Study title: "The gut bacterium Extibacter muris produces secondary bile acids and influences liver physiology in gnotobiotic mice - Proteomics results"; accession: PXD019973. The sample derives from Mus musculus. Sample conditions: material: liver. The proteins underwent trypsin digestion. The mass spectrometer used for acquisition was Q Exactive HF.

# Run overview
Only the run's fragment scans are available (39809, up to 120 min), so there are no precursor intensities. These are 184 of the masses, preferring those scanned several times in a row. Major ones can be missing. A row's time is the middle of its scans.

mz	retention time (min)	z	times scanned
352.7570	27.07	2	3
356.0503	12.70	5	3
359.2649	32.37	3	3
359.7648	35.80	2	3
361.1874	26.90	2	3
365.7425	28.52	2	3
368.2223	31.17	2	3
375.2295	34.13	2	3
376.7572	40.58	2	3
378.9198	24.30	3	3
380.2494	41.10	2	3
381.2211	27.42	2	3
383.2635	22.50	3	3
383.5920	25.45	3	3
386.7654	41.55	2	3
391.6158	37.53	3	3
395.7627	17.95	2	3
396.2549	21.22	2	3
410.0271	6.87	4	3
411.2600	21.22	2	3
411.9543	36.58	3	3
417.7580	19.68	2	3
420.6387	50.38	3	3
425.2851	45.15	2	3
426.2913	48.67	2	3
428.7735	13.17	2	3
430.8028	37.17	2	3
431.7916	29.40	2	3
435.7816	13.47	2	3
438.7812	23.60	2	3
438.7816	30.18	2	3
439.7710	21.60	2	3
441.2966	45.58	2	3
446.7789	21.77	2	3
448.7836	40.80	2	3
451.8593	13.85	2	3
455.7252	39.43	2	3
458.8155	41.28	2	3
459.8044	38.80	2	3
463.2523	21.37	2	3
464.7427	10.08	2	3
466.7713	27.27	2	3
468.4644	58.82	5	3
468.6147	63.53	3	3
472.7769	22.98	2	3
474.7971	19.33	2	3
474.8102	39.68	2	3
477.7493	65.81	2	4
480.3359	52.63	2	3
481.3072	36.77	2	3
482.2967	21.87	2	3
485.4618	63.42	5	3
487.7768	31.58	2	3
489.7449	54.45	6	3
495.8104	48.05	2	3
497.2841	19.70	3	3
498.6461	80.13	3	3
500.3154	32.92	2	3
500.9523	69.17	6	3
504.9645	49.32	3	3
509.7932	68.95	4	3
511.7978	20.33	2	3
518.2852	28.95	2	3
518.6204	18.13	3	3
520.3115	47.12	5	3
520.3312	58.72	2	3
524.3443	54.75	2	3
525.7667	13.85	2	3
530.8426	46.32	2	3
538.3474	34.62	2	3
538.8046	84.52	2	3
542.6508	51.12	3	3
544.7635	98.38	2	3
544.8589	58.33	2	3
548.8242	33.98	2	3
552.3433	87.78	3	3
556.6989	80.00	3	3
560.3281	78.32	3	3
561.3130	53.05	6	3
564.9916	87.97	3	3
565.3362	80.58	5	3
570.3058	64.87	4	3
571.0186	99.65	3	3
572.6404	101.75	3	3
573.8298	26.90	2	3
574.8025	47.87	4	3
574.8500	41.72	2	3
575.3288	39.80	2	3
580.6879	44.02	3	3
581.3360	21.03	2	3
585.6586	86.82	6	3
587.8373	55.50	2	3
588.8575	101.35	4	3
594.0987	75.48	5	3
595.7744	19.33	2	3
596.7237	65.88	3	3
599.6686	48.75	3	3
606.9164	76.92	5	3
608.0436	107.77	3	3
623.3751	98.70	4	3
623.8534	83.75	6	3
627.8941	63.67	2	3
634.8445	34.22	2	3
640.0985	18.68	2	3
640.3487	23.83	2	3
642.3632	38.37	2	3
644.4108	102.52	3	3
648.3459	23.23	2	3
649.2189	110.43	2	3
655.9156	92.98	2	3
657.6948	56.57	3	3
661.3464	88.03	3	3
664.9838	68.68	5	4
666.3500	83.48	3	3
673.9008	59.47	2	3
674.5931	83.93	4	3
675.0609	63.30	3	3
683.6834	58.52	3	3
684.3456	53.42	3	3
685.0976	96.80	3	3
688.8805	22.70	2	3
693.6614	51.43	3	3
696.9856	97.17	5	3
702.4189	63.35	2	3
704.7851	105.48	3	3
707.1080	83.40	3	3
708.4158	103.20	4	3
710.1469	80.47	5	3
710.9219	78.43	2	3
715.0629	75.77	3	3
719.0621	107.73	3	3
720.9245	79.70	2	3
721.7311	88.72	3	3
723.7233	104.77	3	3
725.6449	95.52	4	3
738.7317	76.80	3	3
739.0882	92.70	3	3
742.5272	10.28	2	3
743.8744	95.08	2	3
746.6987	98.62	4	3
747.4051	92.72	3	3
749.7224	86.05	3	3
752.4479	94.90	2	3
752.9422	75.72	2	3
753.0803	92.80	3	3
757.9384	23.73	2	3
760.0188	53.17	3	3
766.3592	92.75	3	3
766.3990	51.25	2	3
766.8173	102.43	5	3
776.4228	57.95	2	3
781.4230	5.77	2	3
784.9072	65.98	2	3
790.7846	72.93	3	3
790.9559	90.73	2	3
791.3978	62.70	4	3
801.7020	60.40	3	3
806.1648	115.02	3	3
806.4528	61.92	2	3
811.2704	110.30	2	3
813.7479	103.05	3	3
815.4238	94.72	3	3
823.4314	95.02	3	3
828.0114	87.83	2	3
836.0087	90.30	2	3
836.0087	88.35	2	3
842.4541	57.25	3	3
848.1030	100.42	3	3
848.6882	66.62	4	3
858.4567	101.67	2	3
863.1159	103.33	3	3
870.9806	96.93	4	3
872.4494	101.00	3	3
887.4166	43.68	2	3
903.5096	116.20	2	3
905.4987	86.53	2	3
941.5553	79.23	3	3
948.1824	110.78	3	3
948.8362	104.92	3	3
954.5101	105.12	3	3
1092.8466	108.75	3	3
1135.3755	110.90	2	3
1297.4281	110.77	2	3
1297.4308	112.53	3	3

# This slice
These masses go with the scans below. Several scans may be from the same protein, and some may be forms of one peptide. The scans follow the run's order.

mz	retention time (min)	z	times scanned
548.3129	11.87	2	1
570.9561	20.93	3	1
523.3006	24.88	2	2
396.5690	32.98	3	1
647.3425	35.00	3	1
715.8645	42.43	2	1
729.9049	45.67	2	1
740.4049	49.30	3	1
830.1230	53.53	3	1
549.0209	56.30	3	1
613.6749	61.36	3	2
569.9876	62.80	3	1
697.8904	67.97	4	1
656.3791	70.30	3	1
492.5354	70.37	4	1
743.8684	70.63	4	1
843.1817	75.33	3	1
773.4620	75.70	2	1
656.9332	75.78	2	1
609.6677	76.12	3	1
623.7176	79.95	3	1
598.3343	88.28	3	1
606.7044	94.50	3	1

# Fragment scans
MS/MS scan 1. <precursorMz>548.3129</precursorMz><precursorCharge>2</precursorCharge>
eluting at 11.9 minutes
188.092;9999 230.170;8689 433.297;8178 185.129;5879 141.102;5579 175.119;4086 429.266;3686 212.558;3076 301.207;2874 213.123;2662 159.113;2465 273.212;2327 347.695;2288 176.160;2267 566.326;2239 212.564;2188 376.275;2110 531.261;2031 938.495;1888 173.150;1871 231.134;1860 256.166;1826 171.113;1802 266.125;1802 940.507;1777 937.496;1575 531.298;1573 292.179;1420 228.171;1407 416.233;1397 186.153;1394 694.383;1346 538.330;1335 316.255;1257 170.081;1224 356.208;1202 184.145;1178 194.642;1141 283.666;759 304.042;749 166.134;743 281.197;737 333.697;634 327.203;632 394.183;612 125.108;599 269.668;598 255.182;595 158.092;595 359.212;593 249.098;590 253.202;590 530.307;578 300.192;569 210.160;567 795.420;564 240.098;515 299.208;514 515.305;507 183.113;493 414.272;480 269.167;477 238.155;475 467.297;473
Peak identities: y1 (175.119), y4 (530.307), y6 (795.420), b1 (301.207), b2 (429.266), b3 (566.326), b4 (694.383), b4^2 (347.695), y1-17 (158.092), a1 (273.212), a3 (538.330), whole tag (230.170)
Sequences that fit:
  (tmt)-AQHQLNR 95%
From: Transmembrane O-methyltransferase homolog (Tomt, A1Y9I9)

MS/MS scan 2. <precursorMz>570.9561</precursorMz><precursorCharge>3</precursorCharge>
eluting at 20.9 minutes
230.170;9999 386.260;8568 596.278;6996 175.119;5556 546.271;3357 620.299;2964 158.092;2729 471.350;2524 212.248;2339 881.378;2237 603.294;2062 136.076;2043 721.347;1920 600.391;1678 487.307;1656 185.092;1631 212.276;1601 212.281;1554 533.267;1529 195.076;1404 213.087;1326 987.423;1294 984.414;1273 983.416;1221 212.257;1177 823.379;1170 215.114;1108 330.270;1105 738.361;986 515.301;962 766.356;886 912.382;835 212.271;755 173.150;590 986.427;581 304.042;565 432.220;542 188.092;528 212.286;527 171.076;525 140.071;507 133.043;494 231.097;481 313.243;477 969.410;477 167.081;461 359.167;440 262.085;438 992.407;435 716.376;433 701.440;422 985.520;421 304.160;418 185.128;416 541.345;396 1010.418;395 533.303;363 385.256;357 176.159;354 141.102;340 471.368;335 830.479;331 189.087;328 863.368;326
Peak identities: y1 (175.119), y2 (304.160), y3 (432.220), y4 (533.267), y5 (620.299), y6 (721.347), y7 (881.378), y8 (1010.418), b2 (471.350), b3 (600.391), b4 (701.440), b5 (830.479), y1-17 (158.092), y7-18 (863.368), y8-18 (992.407), immonium C(cam) (133.043), whole tag (230.170)
Sequences that fit:
  IK(tmt)ETEC(cam)TSTQER 99%
From: Neutrophilic granule protein (Ngp, O08692)

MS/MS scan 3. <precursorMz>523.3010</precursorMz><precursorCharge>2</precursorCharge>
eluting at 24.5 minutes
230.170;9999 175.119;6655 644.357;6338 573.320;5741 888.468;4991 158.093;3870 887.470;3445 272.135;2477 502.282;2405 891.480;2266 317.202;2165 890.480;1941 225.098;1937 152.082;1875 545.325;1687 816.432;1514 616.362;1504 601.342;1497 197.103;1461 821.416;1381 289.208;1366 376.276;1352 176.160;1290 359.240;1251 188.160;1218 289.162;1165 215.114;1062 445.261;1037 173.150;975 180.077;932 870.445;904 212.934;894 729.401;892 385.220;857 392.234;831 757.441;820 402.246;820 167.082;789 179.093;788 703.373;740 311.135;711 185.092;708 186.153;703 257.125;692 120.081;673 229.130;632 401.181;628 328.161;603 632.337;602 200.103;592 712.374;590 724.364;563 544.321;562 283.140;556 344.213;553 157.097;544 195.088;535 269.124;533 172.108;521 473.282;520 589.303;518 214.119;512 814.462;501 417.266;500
Peak identities: y1 (175.119), y3 (289.162), y4 (402.246), y5 (473.282), y6 (544.321), y7 (601.342), y8 (729.401), b1 (317.202), b2 (445.261), b3 (502.282), b4 (573.320), b5 (644.357), b6 (757.441), b7 (814.462), y1-17 (158.093), y2-17 (215.114), y3-17 (272.135), y4-17 (385.220), y8-17 (712.374), a1 (289.208), a2 (417.266), a4 (545.325), a5 (616.362), GAA internal (200.103), QGA internal (257.125), QGAA internal (328.161), whole tag (230.170)
Sequences that fit:
  (tmt)-SQGAAIGGR 90%

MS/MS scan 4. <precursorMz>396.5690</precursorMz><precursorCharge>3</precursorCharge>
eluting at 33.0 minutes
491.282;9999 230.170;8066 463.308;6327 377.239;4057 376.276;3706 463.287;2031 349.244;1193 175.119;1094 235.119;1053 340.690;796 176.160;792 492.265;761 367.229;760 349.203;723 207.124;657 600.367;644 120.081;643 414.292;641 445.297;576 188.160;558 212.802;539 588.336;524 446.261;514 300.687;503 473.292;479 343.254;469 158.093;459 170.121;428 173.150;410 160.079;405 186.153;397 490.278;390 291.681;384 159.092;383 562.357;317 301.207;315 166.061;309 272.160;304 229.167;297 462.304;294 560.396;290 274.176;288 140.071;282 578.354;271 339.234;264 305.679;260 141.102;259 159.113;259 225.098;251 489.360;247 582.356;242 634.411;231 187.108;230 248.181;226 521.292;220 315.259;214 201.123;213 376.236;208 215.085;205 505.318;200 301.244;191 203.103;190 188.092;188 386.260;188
Peak identities: no assignments
Sequences that fit: no reliable match

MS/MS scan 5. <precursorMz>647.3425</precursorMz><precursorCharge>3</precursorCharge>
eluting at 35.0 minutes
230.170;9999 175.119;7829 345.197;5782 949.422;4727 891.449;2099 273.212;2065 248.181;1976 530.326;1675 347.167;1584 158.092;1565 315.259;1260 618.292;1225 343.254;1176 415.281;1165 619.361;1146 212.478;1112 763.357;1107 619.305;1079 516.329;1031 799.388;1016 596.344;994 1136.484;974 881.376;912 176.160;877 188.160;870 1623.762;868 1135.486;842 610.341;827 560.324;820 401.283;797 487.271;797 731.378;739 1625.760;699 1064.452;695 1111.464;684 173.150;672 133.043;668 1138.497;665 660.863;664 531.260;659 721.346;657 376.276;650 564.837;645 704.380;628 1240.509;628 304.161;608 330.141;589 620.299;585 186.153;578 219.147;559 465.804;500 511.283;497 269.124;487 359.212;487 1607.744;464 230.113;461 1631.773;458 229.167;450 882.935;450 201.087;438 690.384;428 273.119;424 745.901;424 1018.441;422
Compared with scan 2, this peptide measures about 229.16 Da heavier. Recurring here: scan 2's y1, y2, y5, y6 and y7.
Peak identities: y1 (175.119), y2 (304.161), y5 (620.299), y6 (721.346), y7 (881.376), y9 (1111.464), y10 (1240.509), y11^2 (799.388), b1 (343.254), b3^2 (415.281), b4^2 (465.804), b5^2 (530.326), b6^2 (610.341), b7^2 (660.863), b8^2 (704.380), y1-17 (158.092), b9-18^2 (745.901), a1 (315.259), immonium C(cam) (133.043), whole tag (230.170)
Sequences that fit:
  (tmt)-IK(tmt)ETEC(cam)TSTQER 99%
From: Neutrophilic granule protein (Ngp, O08692)

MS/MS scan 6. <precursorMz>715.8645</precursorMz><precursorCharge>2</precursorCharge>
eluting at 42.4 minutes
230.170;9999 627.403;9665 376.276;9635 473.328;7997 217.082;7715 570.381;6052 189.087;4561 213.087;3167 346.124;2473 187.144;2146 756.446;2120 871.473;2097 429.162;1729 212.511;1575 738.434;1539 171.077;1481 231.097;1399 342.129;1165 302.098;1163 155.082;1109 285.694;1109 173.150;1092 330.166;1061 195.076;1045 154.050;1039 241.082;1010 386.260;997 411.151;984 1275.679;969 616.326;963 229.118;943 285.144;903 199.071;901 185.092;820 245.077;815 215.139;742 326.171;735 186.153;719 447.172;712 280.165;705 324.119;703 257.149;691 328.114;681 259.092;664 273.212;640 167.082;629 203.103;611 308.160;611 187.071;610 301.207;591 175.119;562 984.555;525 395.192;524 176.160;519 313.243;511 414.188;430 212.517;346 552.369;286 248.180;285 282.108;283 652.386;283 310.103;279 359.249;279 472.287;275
Peak identities: y1 (376.276), y2 (473.328), y3 (570.381), y4 (627.403), y5 (756.446), y6 (871.473), y7 (984.555), b2 (217.082), b3 (346.124), b4 (447.172), y1-17 (359.249), y3-18 (552.369), y5-18 (738.434), b2-18 (199.071), b3-18 (328.114), b4-18 (429.162), a2 (189.087), GP internal (155.082), EG internal (187.071), TL-28 internal (187.144), ET-28 internal (203.103), ET-18 internal (213.087), TL internal (215.139), LD internal (229.118), ET internal (231.097), EE-18 internal (241.082), DE internal (245.077), EE internal (259.092), DEG internal (302.098), TLD internal (330.166), whole tag (230.170)
Sequences that fit:
  SEETLDEGPPK(tmt) 99%
From: Peptidyl-prolyl cis-trans isomerase FKBP3 (Fkbp3, Q62446)

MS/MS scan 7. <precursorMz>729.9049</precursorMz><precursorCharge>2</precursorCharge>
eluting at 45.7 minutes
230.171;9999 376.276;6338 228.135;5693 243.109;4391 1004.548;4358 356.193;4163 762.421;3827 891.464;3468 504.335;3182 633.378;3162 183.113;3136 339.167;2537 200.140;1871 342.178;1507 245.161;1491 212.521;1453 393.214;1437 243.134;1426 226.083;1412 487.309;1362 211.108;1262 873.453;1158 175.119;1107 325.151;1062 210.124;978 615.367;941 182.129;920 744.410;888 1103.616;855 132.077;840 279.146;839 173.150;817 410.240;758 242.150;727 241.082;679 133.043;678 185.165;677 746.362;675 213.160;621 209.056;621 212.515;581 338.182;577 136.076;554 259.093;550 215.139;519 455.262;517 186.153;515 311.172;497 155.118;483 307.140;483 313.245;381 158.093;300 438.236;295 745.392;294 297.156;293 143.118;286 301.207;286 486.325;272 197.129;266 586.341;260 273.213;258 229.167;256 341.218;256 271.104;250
Peak identities: y1 (376.276), y2 (504.335), y3 (633.378), y4 (762.421), y5 (891.464), y6 (1004.548), y7 (1103.616), b2 (228.135), b3 (356.193), b4 (455.262), y2-18 (486.325), y2-17 (487.309), y3-18 (615.367), y4-18 (744.410), y4-17 (745.392), y5-18 (873.453), b2-18 (210.124), b2-17 (211.108), b3-18 (338.182), b3-17 (339.167), b4-17 (438.236), a2 (200.140), VL-28 internal (185.165), VL internal (213.160), LE-28 internal (215.139), EE-18 internal (241.082), NQ internal (243.109), LE internal (243.134), EE internal (259.093), QVL internal (341.218), NQV internal (342.178), whole tag (230.171)
Sequences that fit:
  LNQVLEEEQK(tmt) 99%
From: Ubiquinone biosynthesis protein COQ9, mitochondrial (Coq9, Q8K1Z0)

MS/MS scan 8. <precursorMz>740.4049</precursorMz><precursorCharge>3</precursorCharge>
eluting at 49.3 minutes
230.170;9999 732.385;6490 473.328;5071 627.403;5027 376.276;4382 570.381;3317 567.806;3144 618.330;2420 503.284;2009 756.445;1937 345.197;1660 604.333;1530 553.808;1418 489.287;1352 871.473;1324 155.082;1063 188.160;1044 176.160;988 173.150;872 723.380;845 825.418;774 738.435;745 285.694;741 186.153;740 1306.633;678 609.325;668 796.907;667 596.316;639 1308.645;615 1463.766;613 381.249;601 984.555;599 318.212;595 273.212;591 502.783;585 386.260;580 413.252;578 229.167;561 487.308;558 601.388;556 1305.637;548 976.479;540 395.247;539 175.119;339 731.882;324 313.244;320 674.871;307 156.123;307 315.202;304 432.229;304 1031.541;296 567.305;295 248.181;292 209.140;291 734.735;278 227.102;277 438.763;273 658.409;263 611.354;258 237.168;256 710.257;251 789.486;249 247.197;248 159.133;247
Compared with scan 6, this peptide measures about 788.48 Da heavier. Recurring here: that scan's y1, y2, y3, y4, y5, y6 and y7.
Peak identities: y1 (376.276), y2 (473.328), y2^2 (237.168), y3 (570.381), y3^2 (285.694), y4 (627.403), y5 (756.445), y6 (871.473), y7 (984.555), b1 (345.197), b2 (432.229), b3 (789.486), b3^2 (395.247), b4^2 (438.763), b5^2 (503.284), b6^2 (567.806), b7^2 (618.330), b8^2 (674.871), b9 (1463.766), b9^2 (732.385), b10^2 (796.907), b11^2 (825.418), y5-18 (738.435), b7-18^2 (609.325), b9-18^2 (723.380), precursor-17^3 (734.735), GP internal (155.082), whole tag (230.170)
Sequences that fit:
  (tmt)-DSK(tmt)SEETLDEGPPK(tmt) 99%
From: Peptidyl-prolyl cis-trans isomerase FKBP3 (Fkbp3, Q62446)

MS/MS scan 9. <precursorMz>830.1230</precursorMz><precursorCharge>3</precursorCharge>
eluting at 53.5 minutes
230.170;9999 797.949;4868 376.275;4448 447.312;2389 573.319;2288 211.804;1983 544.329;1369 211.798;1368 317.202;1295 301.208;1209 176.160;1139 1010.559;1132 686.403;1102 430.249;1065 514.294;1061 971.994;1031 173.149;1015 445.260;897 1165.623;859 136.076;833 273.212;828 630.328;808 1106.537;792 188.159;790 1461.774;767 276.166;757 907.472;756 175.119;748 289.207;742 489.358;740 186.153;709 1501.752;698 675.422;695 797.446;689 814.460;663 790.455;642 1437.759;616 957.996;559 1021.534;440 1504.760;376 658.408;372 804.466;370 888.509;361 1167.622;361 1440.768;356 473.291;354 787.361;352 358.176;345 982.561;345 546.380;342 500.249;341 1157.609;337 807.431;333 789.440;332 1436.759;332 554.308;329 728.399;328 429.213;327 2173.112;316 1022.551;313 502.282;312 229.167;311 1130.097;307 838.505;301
Peak identities: y1 (376.275), y2 (447.312), y3 (546.380), y4 (675.422), y5 (804.466), y12 (1461.774), y18^2 (1022.551), b1 (317.202), b2 (445.260), b3 (502.282), b4 (573.319), b5 (686.403), b6 (814.460), b8^2 (514.294), b12^2 (728.399), b14^2 (807.431), b16^2 (907.472), b17^2 (971.994), b18^2 (1021.534), b8-17 (1010.559), b9-17^2 (554.308), a1 (289.207), a5 (658.408), PPY internal (358.176), PPYA internal (429.213), PPYAA internal (500.249), immonium Y (136.076), whole tag (230.170)
Sequences that fit:
  (tmt)-SQGAIQGRPPYAASAEEVAK(tmt) 99%
From: Constitutive coactivator of PPAR-gamma-like protein 1 (FAM120A, Q6A0A9)

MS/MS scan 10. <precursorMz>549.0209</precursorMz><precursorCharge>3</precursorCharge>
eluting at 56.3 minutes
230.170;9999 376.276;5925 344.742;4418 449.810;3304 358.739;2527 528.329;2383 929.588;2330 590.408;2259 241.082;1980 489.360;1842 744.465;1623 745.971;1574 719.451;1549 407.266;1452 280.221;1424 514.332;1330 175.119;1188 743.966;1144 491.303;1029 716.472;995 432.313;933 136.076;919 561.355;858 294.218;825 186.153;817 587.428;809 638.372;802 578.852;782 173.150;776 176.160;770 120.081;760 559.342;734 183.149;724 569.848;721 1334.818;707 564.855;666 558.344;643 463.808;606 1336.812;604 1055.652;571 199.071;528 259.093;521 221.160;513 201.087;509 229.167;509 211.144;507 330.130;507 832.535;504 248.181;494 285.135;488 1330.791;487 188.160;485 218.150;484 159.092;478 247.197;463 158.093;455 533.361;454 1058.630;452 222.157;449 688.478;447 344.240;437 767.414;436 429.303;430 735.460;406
Peak identities: y1 (376.276), y2 (489.360), y3 (590.408), y4 (719.451), y5 (832.535), y6 (929.588), y7 (1058.630), b1 (587.428), b1^2 (294.218), b2 (716.472), b2^2 (358.739), b3^2 (407.266), b4^2 (463.808), b5 (1055.652), b5^2 (528.329), b6^2 (578.852), b6-18^2 (569.848), a2 (688.478), whole tag (230.170)
Sequences that fit:
  (tmt)-K(tmt)EPLETLK(tmt) 99%
From: Mitochondrial amidoxime reducing component 2 (Mtarc2, Q922Q1) (or a close relative)

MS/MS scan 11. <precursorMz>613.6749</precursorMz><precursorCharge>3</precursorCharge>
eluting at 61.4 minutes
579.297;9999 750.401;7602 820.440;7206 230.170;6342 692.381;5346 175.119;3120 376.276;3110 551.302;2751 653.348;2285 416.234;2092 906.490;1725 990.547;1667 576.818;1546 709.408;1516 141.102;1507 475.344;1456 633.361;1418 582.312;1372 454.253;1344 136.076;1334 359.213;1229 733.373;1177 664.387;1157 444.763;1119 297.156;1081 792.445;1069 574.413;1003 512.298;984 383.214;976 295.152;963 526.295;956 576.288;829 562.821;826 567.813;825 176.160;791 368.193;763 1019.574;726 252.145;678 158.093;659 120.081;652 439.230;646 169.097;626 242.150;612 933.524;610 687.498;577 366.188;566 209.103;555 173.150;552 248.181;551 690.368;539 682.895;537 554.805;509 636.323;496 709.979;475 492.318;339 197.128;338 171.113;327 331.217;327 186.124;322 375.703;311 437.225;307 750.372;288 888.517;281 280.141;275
Peak identities: y1 (175.119), y3 (383.214), y4 (454.253), y5 (582.312), y6 (653.348), y7 (750.401), y7^2 (375.703), y9 (906.490), y10 (1019.574), b1 (359.213), b2 (416.234), b3 (579.297), b4 (692.381), b5 (820.440), b6 (933.524), b7 (990.547), y1-17 (158.093), y2-17 (295.152), y3-17 (366.188), y4-17 (437.225), y6-17 (636.323), y7-17 (733.373), a1 (331.217), a3 (551.302), a4 (664.387), a5 (792.445), PA-28 internal (141.102), PA internal (169.097), IG internal (171.113), VP internal (197.128), AH internal (209.103), LQ internal (242.150), AAH internal (280.141), PAQ internal (297.156), PAQA internal (368.193), PAQAA internal (439.230), PAQAAH internal (576.288), immonium Y (136.076), whole tag (230.170)
Sequences that fit:
  (tmt)-EGYLQIGVPAQAAHR 99%
From: Liver carboxylesterase 1 (Ces1, Q8VCC2)

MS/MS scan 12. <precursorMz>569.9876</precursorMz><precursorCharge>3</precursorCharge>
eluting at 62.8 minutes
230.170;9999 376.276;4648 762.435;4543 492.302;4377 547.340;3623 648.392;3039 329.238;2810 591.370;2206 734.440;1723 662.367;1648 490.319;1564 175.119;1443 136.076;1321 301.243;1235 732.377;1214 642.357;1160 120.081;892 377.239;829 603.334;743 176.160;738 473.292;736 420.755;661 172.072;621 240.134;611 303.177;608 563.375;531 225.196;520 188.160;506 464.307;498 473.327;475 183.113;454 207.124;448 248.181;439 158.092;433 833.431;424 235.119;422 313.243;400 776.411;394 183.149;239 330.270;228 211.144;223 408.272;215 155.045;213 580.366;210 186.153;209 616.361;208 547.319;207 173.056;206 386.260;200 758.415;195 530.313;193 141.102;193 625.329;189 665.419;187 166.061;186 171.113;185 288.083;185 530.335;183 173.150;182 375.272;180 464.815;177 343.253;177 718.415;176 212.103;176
Peak identities: y1 (376.276), y2 (490.319), y3 (547.340), y4 (662.367), y5 (776.411), y6 (833.431), b1 (329.238), b2 (492.302), b3 (591.370), b4 (648.392), b5 (762.435), y2-17 (473.292), y3-17 (530.313), a1 (301.243), a2 (464.307), a3 (563.375), a5 (734.440), LG internal (171.113), GN internal (172.072), N(deam)G internal (173.056), immonium Y (136.076), whole tag (230.170)
Sequences that fit:
  (tmt)-VYVGNLGNN(deam)GNK(tmt) 99%
From: Serine/arginine-rich splicing factor 3 (Srsf3, P84104)

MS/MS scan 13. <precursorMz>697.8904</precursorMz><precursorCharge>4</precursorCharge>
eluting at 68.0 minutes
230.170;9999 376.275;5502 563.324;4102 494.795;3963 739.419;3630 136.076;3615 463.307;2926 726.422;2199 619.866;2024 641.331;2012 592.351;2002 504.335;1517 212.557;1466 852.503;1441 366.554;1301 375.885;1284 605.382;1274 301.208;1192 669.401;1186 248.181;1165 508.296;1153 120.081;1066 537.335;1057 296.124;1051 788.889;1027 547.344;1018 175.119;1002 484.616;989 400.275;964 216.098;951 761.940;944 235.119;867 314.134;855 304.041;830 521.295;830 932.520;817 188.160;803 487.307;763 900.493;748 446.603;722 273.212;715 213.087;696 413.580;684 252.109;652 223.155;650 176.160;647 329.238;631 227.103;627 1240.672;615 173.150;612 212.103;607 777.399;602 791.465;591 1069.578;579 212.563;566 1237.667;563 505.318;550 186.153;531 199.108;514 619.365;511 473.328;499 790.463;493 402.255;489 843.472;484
Peak identities: y1 (376.275), y2 (463.307), y3 (592.351), y4 (739.419), y5 (852.503), b2 (402.255), b5^2 (494.795), b6^2 (563.324), b6^3 (375.885), b7^2 (619.866), b7^3 (413.580), b8^2 (669.401), b8^3 (446.603), b9^2 (726.422), b9^3 (484.616), b10^2 (761.940), b10^3 (508.296), b11^2 (843.472), b12^2 (900.493), y2-18^2 (223.155), NH internal (252.109), immonium F (120.081), immonium Y (136.076), whole tag (230.170)
Sequences that fit:
  (tmt)-TANK(tmt)DHLVNAYNHLFESK(tmt) 99%
From: Peptidyl-prolyl cis-trans isomerase FKBP3 (Fkbp3, Q62446)
Probably co-isolated: (tmt)-VAHFTFHPDPESLQYGQTQK(tmt), 4+, precursor 697.87. Ions: b2 (400.275), y2 (504.335), b3 (537.335), y3 (605.382), y5 (790.463), b6 (932.520), b7 (1069.578)

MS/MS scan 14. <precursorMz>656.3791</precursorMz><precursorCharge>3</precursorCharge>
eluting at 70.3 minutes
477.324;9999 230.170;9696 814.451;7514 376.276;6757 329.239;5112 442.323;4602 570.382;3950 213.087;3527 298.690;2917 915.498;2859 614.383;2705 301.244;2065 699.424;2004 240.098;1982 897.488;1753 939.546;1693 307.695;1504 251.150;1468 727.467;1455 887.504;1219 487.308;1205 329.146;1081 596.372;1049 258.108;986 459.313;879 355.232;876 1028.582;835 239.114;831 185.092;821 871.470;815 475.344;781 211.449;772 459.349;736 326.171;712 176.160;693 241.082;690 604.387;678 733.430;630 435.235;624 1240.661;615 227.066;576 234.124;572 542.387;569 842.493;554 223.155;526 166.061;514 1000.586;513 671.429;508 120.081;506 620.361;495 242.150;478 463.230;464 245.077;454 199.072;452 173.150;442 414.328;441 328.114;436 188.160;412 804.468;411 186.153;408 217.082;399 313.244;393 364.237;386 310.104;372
Peak identities: y1 (376.276), y2 (477.324), y3 (614.383), y3^2 (307.695), y4 (727.467), y4^2 (364.237), y5 (842.493), y6 (939.546), b1 (329.239), b2 (442.323), b3 (570.382), b4 (699.424), b5 (814.451), b6 (915.498), b7 (1028.582), b9 (1240.661), y2-18 (459.313), y3-18 (596.372), y3-18^2 (298.690), y4-18^2 (355.232), b6-18 (897.488), a1 (301.244), a2 (414.328), a3 (542.387), a4 (671.429), a6 (887.504), a7 (1000.586), PD-28 internal (185.092), DT-18 internal (199.072), PD internal (213.087), DT internal (217.082), LH-28 internal (223.155), ED-18 internal (227.066), HT internal (239.114), QE-18 internal (240.098), LQ internal (242.150), ED internal (245.077), LH internal (251.150), QE internal (258.108), LPD internal (326.171), PDLH internal (463.230), whole tag (230.170)
Sequences that fit:
  (tmt)-VLQEDTLPDLHTK(tmt) 99%
From: Basigin (Bsg, P18572)

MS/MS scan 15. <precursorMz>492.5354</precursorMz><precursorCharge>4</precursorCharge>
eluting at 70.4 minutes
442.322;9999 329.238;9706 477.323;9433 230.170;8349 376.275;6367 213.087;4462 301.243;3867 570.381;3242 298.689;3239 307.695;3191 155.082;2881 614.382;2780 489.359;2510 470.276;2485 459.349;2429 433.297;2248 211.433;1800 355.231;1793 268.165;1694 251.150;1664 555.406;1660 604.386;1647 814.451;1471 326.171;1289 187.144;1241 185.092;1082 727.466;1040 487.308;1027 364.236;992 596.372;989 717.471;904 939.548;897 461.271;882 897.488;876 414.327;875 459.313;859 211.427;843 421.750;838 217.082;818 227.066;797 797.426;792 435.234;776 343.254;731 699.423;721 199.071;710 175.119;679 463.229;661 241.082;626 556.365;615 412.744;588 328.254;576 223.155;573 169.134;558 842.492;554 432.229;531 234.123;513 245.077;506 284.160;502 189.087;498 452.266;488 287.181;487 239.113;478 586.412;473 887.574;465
The same neutral mass as scan 14, at another charge and at about the same time. The peaks in common include scan 14's y1, y2, y3, y3^2, y4, y4^2, y5 and y6.
Peak identities: y1 (376.275), y2 (477.323), y3 (614.382), y3^2 (307.695), y4 (727.466), y4^2 (364.236), y5 (842.492), y5^2 (421.750), y6 (939.548), y6^2 (470.276), b1 (329.238), b2 (442.322), b3 (570.381), b4 (699.423), b5 (814.451), y2-18 (459.313), y3-18 (596.372), y3-18^2 (298.689), y4-18^2 (355.231), y5-18^2 (412.744), y6-18^2 (461.271), b5-17 (797.426), b6-18 (897.488), a1 (301.243), a2 (414.327), PD-28 internal (185.092), DT-28 internal (189.087), DT-18 internal (199.071), PD internal (213.087), DT internal (217.082), LH-28 internal (223.155), ED-18 internal (227.066), HT internal (239.113), ED internal (245.077), LH internal (251.150), LPD internal (326.171), PDLH internal (463.229), whole tag (230.170)
Sequences that fit:
  (tmt)-VLQEDTLPDLHTK(tmt) 99%
From: Basigin (Bsg, P18572)

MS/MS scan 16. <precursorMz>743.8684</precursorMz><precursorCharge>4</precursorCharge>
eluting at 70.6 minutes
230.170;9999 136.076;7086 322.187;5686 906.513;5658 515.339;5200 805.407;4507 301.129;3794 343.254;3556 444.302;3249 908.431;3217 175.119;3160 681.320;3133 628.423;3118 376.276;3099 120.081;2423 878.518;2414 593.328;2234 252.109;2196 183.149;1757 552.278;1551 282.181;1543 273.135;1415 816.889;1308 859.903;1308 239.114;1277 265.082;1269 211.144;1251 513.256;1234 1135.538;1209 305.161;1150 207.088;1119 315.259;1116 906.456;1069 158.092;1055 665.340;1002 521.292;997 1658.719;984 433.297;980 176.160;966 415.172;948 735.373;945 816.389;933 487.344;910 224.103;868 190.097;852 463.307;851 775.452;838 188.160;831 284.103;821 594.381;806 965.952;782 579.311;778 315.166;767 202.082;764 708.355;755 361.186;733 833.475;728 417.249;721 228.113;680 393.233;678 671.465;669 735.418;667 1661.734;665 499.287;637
Peak identities: y1 (175.119), y2 (322.187), y4 (552.278), y5 (681.320), y11^2 (816.389), y12^2 (859.903), y13^2 (908.431), b1 (343.254), b2 (444.302), b3 (515.339), b4 (628.423), b6 (906.513), b8^2 (579.311), y1-17 (158.092), y2-17 (305.161), a1 (315.259), a3 (487.344), a6 (878.518), HN internal (252.109), YH-28 internal (273.135), YH internal (301.129), YHN internal (415.172), immonium F (120.081), immonium Y (136.076), whole tag (230.170), y11^2 M+1 (816.889)
Sequences that fit:
  (tmt)-LTALDYHNPSGFNC(cam)K(tmt)DETEFR 99%
From: RNA transcription, translation and transport factor protein (RTRAF, Q9CQE8)

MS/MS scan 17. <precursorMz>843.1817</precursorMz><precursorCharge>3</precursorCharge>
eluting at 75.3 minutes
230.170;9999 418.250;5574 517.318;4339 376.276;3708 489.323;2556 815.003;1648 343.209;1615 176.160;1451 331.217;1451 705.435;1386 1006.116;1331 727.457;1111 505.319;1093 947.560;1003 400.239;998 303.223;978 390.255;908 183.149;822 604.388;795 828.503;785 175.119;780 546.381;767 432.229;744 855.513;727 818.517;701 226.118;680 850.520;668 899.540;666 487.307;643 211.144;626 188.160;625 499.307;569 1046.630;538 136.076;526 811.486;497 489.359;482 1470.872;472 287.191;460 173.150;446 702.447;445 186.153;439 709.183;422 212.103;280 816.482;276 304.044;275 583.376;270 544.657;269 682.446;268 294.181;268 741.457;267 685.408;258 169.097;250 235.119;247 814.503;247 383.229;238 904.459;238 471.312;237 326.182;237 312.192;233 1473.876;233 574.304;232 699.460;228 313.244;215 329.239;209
Peak identities: y1 (376.276), y2 (505.319), y3 (604.388), y4 (705.435), y5 (818.517), y6 (947.560), y7 (1046.630), y8^2 (702.447), y10^2 (815.003), y11^2 (850.520), y14^2 (1006.116), b1 (331.217), b2 (418.250), b3 (517.318), b5 (727.457), b6 (828.503), b7 (899.540), b10^2 (741.457), b12^2 (855.513), y2-18 (487.307), y3-17^2 (294.181), b2-18 (400.239), b3-18 (499.307), a1 (303.223), a2 (390.255), a3 (489.323), a5 (699.460), AP internal (169.097), PL-28 internal (183.149), PL internal (211.144), PQ internal (226.118), PLT internal (312.192), PLTA internal (383.229), PQK(tmt) internal (583.376), PQK(tmt)V internal (682.446), PQK(tmt)VE internal (811.486), whole tag (230.170)
Sequences that fit:
  (tmt)-TSVPLTAPQK(tmt)VELTVEK(tmt) 99%
From: Ganglioside GM2 activator (Gm2a, Q60648)

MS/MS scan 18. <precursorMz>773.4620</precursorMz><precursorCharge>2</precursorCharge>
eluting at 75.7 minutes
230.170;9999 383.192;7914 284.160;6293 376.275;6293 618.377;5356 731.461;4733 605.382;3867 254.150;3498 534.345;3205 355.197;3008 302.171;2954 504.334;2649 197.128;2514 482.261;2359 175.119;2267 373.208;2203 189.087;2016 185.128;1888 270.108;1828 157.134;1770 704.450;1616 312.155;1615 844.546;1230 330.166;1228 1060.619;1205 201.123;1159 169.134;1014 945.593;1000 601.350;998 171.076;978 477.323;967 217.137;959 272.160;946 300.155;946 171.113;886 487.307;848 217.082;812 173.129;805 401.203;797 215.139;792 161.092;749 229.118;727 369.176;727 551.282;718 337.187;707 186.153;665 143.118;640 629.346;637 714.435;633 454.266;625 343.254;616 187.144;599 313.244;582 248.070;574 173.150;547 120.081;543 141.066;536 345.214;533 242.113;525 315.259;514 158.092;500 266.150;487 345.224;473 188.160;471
Peak identities: y1 (376.275), y2 (504.334), y3 (618.377), y4 (731.461), y5 (844.546), y6 (945.593), y7 (1060.619), b2 (189.087), b3 (302.171), b4 (373.208), y2-17 (487.307), y3-17 (601.350), y4-17 (714.435), b2-18 (171.076), b3-18 (284.160), b4-18 (355.197), a2 (161.092), a4 (345.214), SIA-18 internal (254.150), SIA internal (272.160), AID internal (300.155), IDT-18 internal (312.155), IDT internal (330.166), AIDT internal (401.203), whole tag (230.170)
Sequences that fit:
  TSIAIDTIINQK(tmt) 90%
From: ATP synthase F(1) complex subunit alpha, mitochondrial (Atp5f1a, Q03265)

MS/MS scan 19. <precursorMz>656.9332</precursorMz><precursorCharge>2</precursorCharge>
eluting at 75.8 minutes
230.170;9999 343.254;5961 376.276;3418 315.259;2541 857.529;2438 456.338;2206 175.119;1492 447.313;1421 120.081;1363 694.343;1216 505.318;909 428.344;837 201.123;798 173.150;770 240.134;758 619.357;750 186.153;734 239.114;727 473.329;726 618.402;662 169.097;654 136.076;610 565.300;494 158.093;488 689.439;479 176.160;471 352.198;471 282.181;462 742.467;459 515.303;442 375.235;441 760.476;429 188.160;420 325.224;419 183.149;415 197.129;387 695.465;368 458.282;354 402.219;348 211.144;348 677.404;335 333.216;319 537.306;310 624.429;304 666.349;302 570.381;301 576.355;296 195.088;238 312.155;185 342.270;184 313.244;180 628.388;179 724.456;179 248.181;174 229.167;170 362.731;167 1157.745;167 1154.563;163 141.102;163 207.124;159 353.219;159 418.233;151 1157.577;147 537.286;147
Peak identities: y1 (376.276), y2 (505.318), y3 (618.402), y4 (689.439), y5 (760.476), y6 (857.529), b1 (343.254), b2 (456.338), b4 (624.429), b5 (695.465), y5-18 (742.467), a1 (315.259), a2 (428.344), PAA internal (240.134), IPA internal (282.181), IPAA internal (353.219), whole tag (230.170)
Sequences that fit:
  (tmt)-LIPAAIEK(tmt) 99%
From: Liver carboxylesterase 1 (Ces1, Q8VCC2)

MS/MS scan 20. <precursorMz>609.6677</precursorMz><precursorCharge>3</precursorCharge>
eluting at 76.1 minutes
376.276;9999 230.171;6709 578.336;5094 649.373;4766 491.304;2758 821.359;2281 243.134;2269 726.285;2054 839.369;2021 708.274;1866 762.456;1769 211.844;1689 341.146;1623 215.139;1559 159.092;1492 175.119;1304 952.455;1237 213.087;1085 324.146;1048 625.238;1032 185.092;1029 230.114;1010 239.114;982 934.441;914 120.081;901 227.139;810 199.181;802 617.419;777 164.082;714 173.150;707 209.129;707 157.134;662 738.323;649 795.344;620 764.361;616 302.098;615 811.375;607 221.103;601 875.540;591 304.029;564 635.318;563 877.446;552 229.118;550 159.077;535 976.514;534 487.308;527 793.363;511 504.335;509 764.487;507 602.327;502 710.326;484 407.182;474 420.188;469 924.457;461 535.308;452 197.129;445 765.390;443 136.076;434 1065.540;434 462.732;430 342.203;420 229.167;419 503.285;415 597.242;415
Peak identities: no assignments
Sequences that fit: none found

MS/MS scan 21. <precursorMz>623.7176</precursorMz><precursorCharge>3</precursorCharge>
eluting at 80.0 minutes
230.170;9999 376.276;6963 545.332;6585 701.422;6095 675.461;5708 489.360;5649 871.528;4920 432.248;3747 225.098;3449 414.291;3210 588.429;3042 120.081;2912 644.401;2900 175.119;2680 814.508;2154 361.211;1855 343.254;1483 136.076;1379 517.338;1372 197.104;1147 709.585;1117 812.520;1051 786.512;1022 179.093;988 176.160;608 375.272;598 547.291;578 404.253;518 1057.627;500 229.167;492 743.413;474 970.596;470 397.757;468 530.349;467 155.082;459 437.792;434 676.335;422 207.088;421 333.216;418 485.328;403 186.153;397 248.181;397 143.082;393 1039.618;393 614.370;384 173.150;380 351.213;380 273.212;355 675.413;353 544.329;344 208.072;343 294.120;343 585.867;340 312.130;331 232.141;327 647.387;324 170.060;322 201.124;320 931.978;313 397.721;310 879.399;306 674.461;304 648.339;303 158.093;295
Peak identities: y1 (376.276), y2 (489.360), y3 (588.429), y4 (675.461), y5 (812.520), b1 (361.211), b2 (432.248), b3 (545.332), b4 (644.401), b5 (701.422), b6 (814.508), b7 (871.528), b8 (970.596), b9 (1057.627), y5-18^2 (397.757), b9-18 (1039.618), a1 (333.216), a2 (404.253), a3 (517.338), a6 (786.512), SH-28 internal (197.104), SH-18 internal (207.088), SH internal (225.098), SHS-18 internal (294.120), SHS internal (312.130), whole tag (230.170)
Sequences that fit:
  (tmt)-MALVGLGVSHSVLK(tmt) 99%
From: Cytochrome b-c1 complex subunit 2, mitochondrial (Uqcrc2, Q9DB77)

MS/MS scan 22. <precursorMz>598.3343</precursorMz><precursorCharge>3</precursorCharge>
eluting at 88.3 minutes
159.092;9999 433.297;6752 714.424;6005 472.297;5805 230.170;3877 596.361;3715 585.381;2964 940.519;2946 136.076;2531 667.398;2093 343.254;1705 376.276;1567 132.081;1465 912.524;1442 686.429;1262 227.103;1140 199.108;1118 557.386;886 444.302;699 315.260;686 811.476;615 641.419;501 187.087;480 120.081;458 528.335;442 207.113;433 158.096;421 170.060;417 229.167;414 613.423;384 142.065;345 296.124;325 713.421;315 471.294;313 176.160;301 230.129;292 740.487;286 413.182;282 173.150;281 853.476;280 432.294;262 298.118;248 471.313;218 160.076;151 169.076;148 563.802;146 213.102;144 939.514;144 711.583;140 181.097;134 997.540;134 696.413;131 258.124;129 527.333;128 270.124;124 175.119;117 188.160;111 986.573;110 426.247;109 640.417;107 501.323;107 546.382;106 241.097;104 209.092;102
Peak identities: y1 (376.276), y2 (433.297), y3 (596.361), y4 (667.398), y5 (853.476), b1 (343.254), b2 (472.297), b3 (585.381), b4 (714.424), b5 (811.476), b6 (940.519), b4-18 (696.413), a1 (315.260), a2 (444.302), a3 (557.386), a4 (686.429), a6 (912.524), EP-28 internal (199.108), EP-18 internal (209.092), EP internal (227.103), WA-28 internal (230.129), WA internal (258.124), PEW internal (413.182), immonium Y (136.076), immonium W (159.092), whole tag (230.170)
Sequences that fit:
  (tmt)-LEIEPEWAYGK(tmt) 99%
From: Peptidyl-prolyl cis-trans isomerase FKBP3 (Fkbp3, Q62446)

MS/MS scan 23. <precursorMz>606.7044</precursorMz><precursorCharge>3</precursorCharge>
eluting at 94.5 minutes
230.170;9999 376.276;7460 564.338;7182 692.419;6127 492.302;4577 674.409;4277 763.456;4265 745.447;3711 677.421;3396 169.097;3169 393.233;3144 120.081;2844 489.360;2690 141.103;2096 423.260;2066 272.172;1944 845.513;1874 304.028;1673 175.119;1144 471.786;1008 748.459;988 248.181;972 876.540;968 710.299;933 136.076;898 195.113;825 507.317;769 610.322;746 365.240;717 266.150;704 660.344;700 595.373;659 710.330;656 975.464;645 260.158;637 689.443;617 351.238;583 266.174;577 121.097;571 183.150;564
Peak identities: y1 (376.276), y2 (507.317), y3 (564.338), y4 (677.421), y5 (748.459), y6 (845.513), y6^2 (423.260), y7^2 (471.786), b1 (393.233), b2 (492.302), b4 (692.419), b5 (763.456), b6 (876.540), b4-18 (674.409), b5-18 (745.447), a1 (365.240), PA-28 internal (141.103), PA internal (169.097), PP internal (195.113), PPA internal (266.150), immonium Y (136.076), whole tag (230.170)
Sequences that fit:
  (tmt)-YVISAIPPALGMK(tmt) 99%
From: Amine oxidase [flavin-containing] B (Maob, Q8BW75)

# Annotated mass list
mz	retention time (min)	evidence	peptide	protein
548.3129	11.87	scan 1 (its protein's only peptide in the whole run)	(tmt)-AQHQLNR	Tomt (rests on one peptide)
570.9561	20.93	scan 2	IK(tmt)ETEC(cam)TSTQER	Ngp
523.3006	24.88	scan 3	(tmt)-SQGAAIGGR	-
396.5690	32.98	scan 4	not assigned	-
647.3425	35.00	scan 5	(tmt)-IK(tmt)ETEC(cam)TSTQER	Ngp
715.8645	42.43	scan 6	SEETLDEGPPK(tmt)	Fkbp3
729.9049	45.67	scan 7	LNQVLEEEQK(tmt)	Coq9
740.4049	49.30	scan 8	(tmt)-DSK(tmt)SEETLDEGPPK(tmt)	Fkbp3
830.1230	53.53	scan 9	(tmt)-SQGAIQGRPPYAASAEEVAK(tmt)	FAM120A
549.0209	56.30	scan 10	(tmt)-K(tmt)EPLETLK(tmt)	Mtarc2 (or a close relative)
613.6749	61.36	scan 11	(tmt)-EGYLQIGVPAQAAHR	Ces1
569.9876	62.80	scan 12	(tmt)-VYVGNLGNN(deam)GNK(tmt)	Srsf3
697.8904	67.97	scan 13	(tmt)-TANK(tmt)DHLVNAYNHLFESK(tmt)	Fkbp3
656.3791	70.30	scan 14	(tmt)-VLQEDTLPDLHTK(tmt)	Bsg
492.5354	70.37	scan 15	(tmt)-VLQEDTLPDLHTK(tmt)	Bsg
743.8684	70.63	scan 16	(tmt)-LTALDYHNPSGFNC(cam)K(tmt)DETEFR	RTRAF
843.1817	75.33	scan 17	(tmt)-TSVPLTAPQK(tmt)VELTVEK(tmt)	Gm2a
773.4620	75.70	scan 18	TSIAIDTIINQK(tmt)	Atp5f1a
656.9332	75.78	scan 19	(tmt)-LIPAAIEK(tmt)	Ces1
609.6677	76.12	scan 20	not assigned	-
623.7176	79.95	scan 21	(tmt)-MALVGLGVSHSVLK(tmt)	Uqcrc2
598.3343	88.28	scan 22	(tmt)-LEIEPEWAYGK(tmt)	Fkbp3
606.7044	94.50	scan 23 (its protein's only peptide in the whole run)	(tmt)-YVISAIPPALGMK(tmt)	Maob (rests on one peptide)

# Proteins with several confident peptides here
- Scans 6, 8, 13 and 22: 4 peptides of Peptidyl-prolyl cis-trans isomerase FKBP3 (Fkbp3, Q62446). These scans cover residues 53-70, 97-110 and 190-200 of its 224 residues.
- Scans 11 and 19: 2 peptides of Liver carboxylesterase 1 (Ces1, Q8VCC2). These scans cover residues 393-400 and 522-536 of its 565 residues.